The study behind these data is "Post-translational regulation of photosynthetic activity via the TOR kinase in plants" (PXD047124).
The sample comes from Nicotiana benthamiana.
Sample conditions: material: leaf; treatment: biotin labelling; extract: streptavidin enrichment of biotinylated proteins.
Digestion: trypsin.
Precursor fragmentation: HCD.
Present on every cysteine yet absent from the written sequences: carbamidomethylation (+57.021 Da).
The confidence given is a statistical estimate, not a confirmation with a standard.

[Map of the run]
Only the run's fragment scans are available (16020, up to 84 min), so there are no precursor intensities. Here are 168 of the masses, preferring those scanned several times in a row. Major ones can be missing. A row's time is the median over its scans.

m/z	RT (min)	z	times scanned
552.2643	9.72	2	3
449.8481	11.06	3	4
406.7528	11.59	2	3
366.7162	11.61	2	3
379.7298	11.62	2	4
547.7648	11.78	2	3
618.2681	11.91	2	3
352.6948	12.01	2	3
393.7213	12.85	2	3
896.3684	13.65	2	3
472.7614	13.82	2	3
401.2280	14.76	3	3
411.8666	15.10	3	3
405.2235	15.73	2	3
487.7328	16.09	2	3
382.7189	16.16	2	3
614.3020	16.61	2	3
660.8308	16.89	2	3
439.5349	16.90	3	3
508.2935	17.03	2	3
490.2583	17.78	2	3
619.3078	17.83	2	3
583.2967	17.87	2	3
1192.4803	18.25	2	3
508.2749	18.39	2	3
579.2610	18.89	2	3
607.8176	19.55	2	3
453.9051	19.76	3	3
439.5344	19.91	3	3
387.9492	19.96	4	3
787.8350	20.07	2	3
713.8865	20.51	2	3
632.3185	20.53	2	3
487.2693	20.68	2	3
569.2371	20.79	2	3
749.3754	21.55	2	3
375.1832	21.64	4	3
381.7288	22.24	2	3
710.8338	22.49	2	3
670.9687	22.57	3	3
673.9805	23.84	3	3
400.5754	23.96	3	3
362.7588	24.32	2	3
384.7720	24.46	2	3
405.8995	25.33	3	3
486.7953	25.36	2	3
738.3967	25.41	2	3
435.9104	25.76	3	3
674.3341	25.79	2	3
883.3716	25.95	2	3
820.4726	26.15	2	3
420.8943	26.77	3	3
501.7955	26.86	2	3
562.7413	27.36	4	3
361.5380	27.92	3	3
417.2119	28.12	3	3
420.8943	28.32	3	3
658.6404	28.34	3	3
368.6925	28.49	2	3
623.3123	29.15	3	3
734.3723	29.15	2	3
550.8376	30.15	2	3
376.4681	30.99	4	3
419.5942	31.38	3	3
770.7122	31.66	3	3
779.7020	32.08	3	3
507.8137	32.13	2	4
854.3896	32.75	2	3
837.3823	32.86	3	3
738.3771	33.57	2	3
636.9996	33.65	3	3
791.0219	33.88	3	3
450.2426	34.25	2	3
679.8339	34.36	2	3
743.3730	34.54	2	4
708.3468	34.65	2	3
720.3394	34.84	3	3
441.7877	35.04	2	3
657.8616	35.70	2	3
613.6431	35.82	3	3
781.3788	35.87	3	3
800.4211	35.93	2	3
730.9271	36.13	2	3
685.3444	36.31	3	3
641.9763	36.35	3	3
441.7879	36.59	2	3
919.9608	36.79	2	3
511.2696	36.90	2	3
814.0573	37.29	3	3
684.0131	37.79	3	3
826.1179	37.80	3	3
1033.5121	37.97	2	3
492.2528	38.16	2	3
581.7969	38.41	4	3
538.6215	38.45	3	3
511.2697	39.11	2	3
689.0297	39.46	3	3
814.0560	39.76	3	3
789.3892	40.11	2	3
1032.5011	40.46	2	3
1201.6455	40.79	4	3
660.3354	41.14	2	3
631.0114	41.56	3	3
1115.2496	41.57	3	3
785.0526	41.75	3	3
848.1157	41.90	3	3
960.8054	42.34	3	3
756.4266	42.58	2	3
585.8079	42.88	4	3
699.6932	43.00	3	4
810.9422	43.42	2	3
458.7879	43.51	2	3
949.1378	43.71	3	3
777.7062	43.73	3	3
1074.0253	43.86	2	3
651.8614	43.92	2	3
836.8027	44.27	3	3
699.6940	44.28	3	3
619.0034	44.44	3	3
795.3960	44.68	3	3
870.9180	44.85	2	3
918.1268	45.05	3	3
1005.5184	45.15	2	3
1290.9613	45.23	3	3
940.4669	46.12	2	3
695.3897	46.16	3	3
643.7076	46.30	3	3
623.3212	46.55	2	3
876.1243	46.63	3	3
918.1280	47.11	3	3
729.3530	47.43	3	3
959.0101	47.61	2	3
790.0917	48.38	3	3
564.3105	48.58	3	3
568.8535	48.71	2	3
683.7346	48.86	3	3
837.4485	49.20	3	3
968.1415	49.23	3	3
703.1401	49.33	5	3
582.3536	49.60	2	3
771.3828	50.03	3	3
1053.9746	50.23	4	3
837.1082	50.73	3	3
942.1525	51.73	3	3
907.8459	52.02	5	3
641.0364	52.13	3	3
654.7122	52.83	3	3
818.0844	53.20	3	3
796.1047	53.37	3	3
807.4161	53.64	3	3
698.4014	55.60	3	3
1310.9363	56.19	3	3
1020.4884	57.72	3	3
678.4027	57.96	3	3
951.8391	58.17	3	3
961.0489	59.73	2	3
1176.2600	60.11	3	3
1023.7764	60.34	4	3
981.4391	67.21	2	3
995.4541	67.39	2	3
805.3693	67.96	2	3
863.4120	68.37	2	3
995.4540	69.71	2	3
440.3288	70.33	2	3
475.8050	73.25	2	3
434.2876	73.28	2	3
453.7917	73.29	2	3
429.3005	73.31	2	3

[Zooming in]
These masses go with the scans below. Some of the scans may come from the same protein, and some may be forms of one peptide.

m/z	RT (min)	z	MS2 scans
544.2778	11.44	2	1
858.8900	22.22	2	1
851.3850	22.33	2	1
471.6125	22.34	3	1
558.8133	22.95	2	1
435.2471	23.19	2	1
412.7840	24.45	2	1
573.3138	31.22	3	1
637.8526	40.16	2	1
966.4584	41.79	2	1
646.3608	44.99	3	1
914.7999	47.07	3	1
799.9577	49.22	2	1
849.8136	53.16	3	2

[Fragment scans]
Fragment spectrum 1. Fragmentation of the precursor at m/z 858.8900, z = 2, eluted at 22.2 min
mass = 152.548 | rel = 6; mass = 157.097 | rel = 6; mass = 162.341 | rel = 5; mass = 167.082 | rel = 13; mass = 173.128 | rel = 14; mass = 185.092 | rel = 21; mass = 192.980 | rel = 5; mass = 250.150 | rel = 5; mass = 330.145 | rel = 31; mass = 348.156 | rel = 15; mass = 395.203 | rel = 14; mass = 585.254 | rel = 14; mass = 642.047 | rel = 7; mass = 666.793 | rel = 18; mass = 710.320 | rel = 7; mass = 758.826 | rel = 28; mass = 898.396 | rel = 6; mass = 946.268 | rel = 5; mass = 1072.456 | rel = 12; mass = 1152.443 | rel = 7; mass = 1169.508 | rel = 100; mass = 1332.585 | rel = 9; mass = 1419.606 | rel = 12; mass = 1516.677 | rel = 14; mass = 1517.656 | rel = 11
Suggested sequence: SIPSYPSSTSEADYGR, probability 99%
From: non-specific serine/threonine protein kinase (LOC107821802, A0A1S4CR41, Nicotiana tabacum)
Peaks accounted for:
  395.203 y(3)
  710.320 y(6)
  898.396 y(8)
  1072.456 y(10)
  1169.508 y(11)
  585.254 y(11)^2
  1332.585 y(12)
  666.793 y(12)^2
  1419.606 y(13)
  1516.677 y(14)
  758.826 y(14)^2
  173.128 a(2)
  157.097 PS-28 internal
  167.082 PS-18 internal
  185.092 PS internal
  330.145 PSY-18 internal
  348.156 PSY internal

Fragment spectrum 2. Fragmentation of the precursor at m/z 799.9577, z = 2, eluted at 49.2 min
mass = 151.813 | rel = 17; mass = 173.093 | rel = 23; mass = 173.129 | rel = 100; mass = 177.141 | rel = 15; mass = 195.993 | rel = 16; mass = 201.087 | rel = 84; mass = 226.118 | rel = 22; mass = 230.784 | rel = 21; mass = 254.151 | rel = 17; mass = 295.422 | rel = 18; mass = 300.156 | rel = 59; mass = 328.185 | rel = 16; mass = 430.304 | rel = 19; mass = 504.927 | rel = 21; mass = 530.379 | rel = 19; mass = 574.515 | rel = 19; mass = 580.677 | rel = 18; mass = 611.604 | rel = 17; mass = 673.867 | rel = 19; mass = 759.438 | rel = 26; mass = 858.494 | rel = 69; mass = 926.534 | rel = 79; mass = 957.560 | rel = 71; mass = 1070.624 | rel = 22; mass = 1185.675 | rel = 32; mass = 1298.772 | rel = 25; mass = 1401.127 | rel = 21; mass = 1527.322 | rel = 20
Suggested sequence: AEVLDIVVDDVGLLK with an M+1 precursor, probability 99%
From: non-specific serine/threonine protein kinase (LOC107821802, A0A1S4CR41, Nicotiana tabacum)
Peaks accounted for:
  430.304 y(4)
  858.494 y(8)
  957.560 y(9)
  1185.675 y(11)
  201.087 b(2)
  300.156 b(3)
  173.093 a(2)
  328.185 VLD internal

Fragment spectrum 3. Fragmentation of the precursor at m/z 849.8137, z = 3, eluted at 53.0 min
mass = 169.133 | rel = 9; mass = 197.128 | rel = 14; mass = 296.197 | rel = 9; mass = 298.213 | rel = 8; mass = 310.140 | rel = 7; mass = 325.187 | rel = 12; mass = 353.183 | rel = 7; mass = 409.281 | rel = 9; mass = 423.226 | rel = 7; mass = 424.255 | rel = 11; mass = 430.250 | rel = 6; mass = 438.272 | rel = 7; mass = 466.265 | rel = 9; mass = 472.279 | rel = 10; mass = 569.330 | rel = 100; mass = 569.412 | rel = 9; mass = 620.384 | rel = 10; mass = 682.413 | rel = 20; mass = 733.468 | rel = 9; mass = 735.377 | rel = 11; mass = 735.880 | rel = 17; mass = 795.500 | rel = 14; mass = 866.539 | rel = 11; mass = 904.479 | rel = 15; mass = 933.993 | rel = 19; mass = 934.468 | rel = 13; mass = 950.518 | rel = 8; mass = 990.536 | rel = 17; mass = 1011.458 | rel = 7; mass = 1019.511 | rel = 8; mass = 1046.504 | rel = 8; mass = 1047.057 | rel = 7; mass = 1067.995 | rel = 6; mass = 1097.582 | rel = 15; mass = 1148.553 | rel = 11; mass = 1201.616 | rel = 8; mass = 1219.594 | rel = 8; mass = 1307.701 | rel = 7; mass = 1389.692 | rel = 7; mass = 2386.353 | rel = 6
Suggested sequence: LVPVVGAPVICGLENYAIIPPDLK, probability 90%
From: Receptor-like protein 4 (LOC107831680, A0A1S4DNF7, Nicotiana tabacum)
Peaks accounted for:
  472.279 y(4)
  569.330 y(5)
  682.413 y(6)
  795.500 y(7)
  866.539 y(8)
  409.281 b(4)
  733.468 b(8)
  296.197 VPV internal
  298.213 AII internal
  310.140 PPD internal
  325.187 VGAP internal
  423.226 IPPD internal
  424.255 PVVGA internal

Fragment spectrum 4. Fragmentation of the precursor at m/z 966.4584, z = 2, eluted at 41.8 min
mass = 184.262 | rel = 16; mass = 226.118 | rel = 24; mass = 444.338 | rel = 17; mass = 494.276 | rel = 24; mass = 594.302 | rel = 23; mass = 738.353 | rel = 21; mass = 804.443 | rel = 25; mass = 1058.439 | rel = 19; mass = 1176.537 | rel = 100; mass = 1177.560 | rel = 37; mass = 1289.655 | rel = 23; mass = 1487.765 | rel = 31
Suggested sequence: GLCGGPTLPDCPLFWNK, probability 90%
From: Receptor-like protein 4 (LOC107831680, A0A1S4DNF7, Nicotiana tabacum)
Peaks accounted for:
  594.302 y(4)
  804.443 y(6)
  1176.537 y(9)
  1289.655 y(10)
  1487.765 y(12)
  738.353 b(8)-18

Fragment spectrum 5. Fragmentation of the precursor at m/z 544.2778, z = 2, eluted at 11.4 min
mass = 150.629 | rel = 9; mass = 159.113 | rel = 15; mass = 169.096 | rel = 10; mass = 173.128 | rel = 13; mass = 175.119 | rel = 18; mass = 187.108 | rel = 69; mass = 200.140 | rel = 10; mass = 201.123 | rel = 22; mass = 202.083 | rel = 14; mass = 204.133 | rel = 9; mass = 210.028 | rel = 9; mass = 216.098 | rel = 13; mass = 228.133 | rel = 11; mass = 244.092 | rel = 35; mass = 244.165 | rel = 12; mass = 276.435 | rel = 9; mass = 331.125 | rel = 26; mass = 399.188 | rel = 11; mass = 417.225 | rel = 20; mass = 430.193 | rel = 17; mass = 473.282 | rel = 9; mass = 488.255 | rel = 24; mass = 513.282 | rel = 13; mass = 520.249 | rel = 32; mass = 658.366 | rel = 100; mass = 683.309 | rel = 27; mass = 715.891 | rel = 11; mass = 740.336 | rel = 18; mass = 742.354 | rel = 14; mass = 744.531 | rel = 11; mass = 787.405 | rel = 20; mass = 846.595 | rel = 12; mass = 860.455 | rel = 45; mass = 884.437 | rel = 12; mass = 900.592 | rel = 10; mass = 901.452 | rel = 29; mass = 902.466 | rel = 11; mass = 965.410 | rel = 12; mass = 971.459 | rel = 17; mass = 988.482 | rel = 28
Suggested sequence: VSNELGAGNAR, probability 99%
From: a variant or close relative of Protein DETOXIFICATION 33-like (LOC107776656, A0A1S3YJC4, Nicotiana tabacum)
Peaks accounted for:
  175.119 y(1)
  417.225 y(4)
  488.255 y(5)
  658.366 y(7)
  787.405 y(8)
  901.452 y(9)
  988.482 y(10)
  187.108 b(2)
  430.193 b(4)
  971.459 y(10)-17
  169.096 b(2)-18
  159.113 a(2)
  202.083 SN internal
  216.098 NE-28 internal
  244.092 NE internal
  331.125 SNE internal

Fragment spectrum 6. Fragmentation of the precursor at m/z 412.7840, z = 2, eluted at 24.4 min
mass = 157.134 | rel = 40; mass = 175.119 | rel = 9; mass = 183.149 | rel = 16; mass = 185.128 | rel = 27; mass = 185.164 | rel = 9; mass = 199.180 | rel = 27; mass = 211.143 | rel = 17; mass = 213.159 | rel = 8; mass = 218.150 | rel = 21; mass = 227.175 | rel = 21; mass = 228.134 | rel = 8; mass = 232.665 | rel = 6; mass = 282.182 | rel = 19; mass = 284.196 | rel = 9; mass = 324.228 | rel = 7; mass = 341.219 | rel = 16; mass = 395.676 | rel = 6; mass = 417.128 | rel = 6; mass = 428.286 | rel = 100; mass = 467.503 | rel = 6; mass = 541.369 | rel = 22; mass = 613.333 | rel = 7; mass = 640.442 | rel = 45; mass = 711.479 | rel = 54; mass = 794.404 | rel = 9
Suggested sequence: IAVLPIAK, probability 99%
From: Uncharacterized protein LOC104210128 (LOC104210128, A0A1U7V689, Nicotiana sylvestris)
Peaks accounted for:
  218.150 y(2)
  428.286 y(4)
  541.369 y(5)
  640.442 y(6)
  711.479 y(7)
  185.128 b(2)
  284.196 b(3)
  157.134 a(2)
  183.149 LP-28 internal
  185.164 VL-28 internal
  211.143 LP internal
  213.159 VL internal
  282.182 PIA internal
  324.228 LPI internal

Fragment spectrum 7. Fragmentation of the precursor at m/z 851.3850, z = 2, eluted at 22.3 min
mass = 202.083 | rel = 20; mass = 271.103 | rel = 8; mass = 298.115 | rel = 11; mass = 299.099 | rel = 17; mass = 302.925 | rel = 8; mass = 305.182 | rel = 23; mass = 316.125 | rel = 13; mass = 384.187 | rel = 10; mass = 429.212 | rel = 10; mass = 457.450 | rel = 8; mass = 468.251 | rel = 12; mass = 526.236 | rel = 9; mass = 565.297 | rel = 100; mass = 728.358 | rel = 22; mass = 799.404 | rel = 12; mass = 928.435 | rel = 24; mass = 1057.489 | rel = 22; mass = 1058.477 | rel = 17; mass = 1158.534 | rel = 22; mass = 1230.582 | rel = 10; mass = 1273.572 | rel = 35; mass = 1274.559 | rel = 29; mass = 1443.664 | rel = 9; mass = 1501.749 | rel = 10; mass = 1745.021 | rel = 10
Suggested sequence: SNGGLDTEEAYPYTGK, probability 99%
From: Cysteine proteinase 3 (LOC104224819, A0A1U7W460, Nicotiana sylvestris)
Peaks accounted for:
  305.182 y(3)
  468.251 y(4)
  565.297 y(5)
  728.358 y(6)
  799.404 y(7)
  928.435 y(8)
  1057.489 y(9)
  1158.534 y(10)
  1273.572 y(11)
  1443.664 y(13)
  202.083 b(2)
  316.125 b(4)
  429.212 b(5)
  298.115 b(4)-18
  299.099 b(4)-17
  526.236 b(6)-18

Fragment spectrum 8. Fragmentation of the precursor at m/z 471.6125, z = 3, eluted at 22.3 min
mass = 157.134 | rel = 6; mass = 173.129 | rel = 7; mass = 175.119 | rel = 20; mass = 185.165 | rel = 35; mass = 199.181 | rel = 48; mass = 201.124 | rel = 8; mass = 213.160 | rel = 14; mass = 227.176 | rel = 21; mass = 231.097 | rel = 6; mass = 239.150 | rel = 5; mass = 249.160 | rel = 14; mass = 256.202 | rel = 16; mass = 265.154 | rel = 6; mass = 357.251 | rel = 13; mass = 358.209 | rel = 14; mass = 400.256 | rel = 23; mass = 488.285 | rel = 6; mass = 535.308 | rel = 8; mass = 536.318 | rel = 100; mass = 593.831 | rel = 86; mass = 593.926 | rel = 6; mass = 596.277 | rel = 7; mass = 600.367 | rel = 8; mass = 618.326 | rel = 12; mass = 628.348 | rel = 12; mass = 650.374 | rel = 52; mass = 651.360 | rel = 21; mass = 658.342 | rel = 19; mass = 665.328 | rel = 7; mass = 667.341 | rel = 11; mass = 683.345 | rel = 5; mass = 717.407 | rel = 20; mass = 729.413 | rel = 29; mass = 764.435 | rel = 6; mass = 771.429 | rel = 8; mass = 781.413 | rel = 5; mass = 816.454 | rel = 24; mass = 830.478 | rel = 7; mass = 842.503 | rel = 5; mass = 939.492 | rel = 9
Suggested sequence: ILDVRPTTQTIR, probability 90%
From: non-specific serine/threonine protein kinase (LOC107821802, A0A1S4CR41, Nicotiana tabacum)
Peaks accounted for:
  175.119 y(1)
  816.454 y(7)
  536.318 y(9)^2
  593.831 y(10)^2
  650.374 y(11)^2
  227.176 b(2)
  199.181 a(2)

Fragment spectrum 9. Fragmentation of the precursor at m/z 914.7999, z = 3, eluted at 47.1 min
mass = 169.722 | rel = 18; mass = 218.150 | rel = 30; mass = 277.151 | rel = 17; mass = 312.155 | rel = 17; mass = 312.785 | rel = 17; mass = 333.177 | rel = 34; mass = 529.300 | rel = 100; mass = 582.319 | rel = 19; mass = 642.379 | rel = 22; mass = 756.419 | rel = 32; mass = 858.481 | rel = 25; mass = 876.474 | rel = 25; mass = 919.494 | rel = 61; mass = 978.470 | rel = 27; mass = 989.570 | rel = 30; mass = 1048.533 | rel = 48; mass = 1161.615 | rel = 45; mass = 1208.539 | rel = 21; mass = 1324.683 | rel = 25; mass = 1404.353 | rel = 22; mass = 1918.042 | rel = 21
Suggested sequence: LYQTAVTVIGEGGEYLEYNLPVDAK, probability 99%
From: Receptor-like protein 4 (LOC107831680, A0A1S4DNF7, Nicotiana tabacum)
Peaks accounted for:
  218.150 y(2)
  333.177 y(3)
  529.300 y(5)
  642.379 y(6)
  756.419 y(7)
  919.494 y(8)
  1048.533 y(9)
  1161.615 y(10)
  1324.683 y(11)
  277.151 b(2)
  876.474 b(8)
  989.570 b(9)
  858.481 b(8)-18
  312.155 PVD internal

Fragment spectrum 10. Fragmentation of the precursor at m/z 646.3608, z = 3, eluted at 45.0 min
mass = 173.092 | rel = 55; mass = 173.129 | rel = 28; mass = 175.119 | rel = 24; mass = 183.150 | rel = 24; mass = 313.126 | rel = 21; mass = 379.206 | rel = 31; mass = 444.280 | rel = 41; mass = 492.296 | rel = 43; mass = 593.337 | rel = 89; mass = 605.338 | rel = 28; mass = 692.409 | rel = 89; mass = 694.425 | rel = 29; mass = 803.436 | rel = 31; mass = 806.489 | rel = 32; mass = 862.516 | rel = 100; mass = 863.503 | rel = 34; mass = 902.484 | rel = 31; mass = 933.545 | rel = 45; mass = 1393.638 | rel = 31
Suggested sequence: TAVTTTLAGSTAGIVTLFGR, probability 90%
From: Ammonium transporter (LOC104219092, A0A1U7VIY3, Nicotiana sylvestris)
Peaks accounted for:
  175.119 y(1)
  379.206 y(3)
  492.296 y(4)
  593.337 y(5)
  692.409 y(6)
  862.516 y(8)
  933.545 y(9)
  173.092 b(2)

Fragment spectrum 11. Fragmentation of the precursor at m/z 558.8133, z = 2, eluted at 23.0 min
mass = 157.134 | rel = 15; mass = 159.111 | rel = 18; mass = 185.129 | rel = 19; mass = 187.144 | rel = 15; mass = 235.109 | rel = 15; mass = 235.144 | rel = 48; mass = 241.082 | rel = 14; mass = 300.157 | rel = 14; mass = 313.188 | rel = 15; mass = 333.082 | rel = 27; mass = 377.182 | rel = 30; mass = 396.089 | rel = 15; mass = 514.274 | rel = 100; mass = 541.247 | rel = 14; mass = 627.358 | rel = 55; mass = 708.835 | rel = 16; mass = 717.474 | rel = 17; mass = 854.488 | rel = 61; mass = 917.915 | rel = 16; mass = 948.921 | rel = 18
Suggested sequence: YVNILPANGR, probability 90%
From: Uncharacterized protein LOC104210128 (LOC104210128, A0A1U7V689, Nicotiana sylvestris)
Peaks accounted for:
  514.274 y(5)
  627.358 y(6)
  854.488 y(8)
  377.182 b(3)
  235.144 a(2)

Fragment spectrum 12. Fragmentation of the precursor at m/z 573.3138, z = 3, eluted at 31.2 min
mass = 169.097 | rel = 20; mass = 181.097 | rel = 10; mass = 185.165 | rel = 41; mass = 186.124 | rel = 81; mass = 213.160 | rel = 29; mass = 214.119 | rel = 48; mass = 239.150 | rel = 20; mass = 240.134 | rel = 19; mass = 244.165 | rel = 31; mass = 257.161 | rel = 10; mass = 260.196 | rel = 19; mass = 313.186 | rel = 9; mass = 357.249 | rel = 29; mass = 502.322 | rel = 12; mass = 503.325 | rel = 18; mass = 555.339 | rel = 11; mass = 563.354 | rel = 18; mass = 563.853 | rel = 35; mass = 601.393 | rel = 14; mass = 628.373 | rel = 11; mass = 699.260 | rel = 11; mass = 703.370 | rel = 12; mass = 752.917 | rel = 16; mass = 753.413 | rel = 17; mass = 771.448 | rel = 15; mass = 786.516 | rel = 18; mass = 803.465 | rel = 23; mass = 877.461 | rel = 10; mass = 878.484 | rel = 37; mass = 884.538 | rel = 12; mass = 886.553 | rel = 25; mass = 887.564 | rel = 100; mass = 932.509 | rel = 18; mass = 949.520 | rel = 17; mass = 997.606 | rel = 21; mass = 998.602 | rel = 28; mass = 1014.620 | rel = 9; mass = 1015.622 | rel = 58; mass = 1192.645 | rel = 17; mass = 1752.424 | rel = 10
Suggested sequence: NVVNVDKAPNYFPLK, probability 99%
From: Receptor-like protein 4 (LOC107831680, A0A1S4DNF7, Nicotiana tabacum)
Peaks accounted for:
  260.196 y(2)
  357.249 y(3)
  878.484 y(7)
  949.520 y(8)
  1192.645 y(10)
  703.370 y(12)^2
  752.917 y(13)^2
  214.119 b(2)
  313.186 b(3)
  186.124 a(2)
  753.413 y(13)^2 iso1

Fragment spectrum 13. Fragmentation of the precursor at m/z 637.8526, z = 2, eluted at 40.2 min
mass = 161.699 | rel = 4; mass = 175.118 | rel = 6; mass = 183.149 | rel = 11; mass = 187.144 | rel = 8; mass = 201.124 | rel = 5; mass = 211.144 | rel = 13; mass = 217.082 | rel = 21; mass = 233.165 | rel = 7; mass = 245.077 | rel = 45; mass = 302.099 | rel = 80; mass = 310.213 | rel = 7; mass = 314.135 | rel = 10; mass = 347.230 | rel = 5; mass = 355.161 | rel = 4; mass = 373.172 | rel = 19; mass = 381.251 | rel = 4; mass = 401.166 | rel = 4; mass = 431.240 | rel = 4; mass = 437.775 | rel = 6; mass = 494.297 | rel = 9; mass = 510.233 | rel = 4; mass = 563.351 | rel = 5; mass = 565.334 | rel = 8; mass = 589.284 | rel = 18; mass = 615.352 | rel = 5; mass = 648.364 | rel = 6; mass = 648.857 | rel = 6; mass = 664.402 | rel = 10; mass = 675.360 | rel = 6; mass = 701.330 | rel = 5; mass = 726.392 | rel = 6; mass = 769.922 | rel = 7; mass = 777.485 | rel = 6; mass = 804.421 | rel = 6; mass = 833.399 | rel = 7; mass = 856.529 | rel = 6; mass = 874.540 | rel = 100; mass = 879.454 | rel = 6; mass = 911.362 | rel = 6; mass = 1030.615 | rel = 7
Suggested sequence: DEGVPLVAFSLK, probability 99%
From: a variant or close relative of Glutamate decarboxylase (LOC104229813, A0A1U7X1S0, Nicotiana sylvestris)
Peaks accounted for:
  347.230 y(3)
  494.297 y(4)
  565.334 y(5)
  664.402 y(6)
  777.485 y(7)
  874.540 y(8)
  437.775 y(8)^2
  245.077 b(2)
  302.099 b(3)
  401.166 b(4)
  856.529 y(8)-18
  217.082 a(2)
  373.172 a(4)
  183.149 PL-28 internal
  201.124 SL internal
  211.144 PL internal
  310.213 VPL internal
  381.251 PLVA internal
  615.352 PLVAFS internal

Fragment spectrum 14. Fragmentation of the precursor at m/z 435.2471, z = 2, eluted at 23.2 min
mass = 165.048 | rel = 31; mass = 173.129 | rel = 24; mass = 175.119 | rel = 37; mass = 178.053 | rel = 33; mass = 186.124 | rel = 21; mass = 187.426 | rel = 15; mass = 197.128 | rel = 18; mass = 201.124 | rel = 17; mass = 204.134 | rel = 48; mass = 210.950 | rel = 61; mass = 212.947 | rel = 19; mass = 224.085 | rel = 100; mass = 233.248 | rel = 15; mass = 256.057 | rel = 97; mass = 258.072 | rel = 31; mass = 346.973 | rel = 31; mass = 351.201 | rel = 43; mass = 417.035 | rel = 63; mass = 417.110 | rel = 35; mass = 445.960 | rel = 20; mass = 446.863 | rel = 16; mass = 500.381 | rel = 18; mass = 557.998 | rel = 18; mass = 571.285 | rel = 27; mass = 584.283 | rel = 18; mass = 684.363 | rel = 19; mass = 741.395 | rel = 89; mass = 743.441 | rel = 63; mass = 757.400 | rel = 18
Suggested sequence: KGLGYFGK, probability 98%
From: ATP synthase subunit a, chloroplastic (atpI, Q3C1H1, Nicotiana sylvestris)
Peaks accounted for:
  204.134 y(2)
  351.201 y(3)
  571.285 y(5)
  684.363 y(6)
  741.395 y(7)
  186.124 b(2)

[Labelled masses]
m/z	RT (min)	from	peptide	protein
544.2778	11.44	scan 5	VSNELGAGNAR	a variant or close relative of Protein DETOXIFICATION 33-like (A0A1S3YJC4)
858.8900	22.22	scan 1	SIPSYPSSTSEADYGR	non-specific serine/threonine protein kinase (A0A1S4CR41)
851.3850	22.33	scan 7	SNGGLDTEEAYPYTGK	Cysteine proteinase 3 (A0A1U7W460)
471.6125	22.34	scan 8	ILDVRPTTQTIR	non-specific serine/threonine protein kinase (A0A1S4CR41)
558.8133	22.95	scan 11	YVNILPANGR	Uncharacterized protein LOC104210128 (A0A1U7V689)
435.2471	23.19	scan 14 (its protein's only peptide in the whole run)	KGLGYFGK	atpI (rests on one peptide)
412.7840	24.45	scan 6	IAVLPIAK	Uncharacterized protein LOC104210128 (A0A1U7V689)
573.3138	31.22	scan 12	NVVNVDKAPNYFPLK	Receptor-like protein 4 (A0A1S4DNF7)
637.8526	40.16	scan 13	DEGVPLVAFSLK	a variant or close relative of Glutamate decarboxylase (A0A1U7X1S0)
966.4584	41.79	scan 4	GLCGGPTLPDCPLFWNK	Receptor-like protein 4 (A0A1S4DNF7)
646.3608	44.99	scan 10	TAVTTTLAGSTAGIVTLFGR	Ammonium transporter (A0A1U7VIY3)
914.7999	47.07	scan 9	LYQTAVTVIGEGGEYLEYNLPVDAK	Receptor-like protein 4 (A0A1S4DNF7)
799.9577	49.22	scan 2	AEVLDIVVDDVGLLK with an M+1 precursor	non-specific serine/threonine protein kinase (A0A1S4CR41)
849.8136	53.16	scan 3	LVPVVGAPVICGLENYAIIPPDLK	Receptor-like protein 4 (A0A1S4DNF7)

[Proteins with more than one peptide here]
- Scans 1, 2 and 8: 3 peptides of non-specific serine/threonine protein kinase (LOC107821802, A0A1S4CR41, Nicotiana tabacum). These scans cover residues 88-99, 345-360 and 667-681 of its 693 residues.
- Scans 3, 4, 9 and 12: 4 peptides of Receptor-like protein 4 (LOC107831680, A0A1S4DNF7, Nicotiana tabacum). These scans cover residues 246-285, 351-374 and 531-547 of its 628 residues.
- Scans 6 and 11: 2 peptides of Uncharacterized protein LOC104210128 (LOC104210128, A0A1U7V689, Nicotiana sylvestris). These scans cover residues 17-24 and 39-48 of its 406 residues.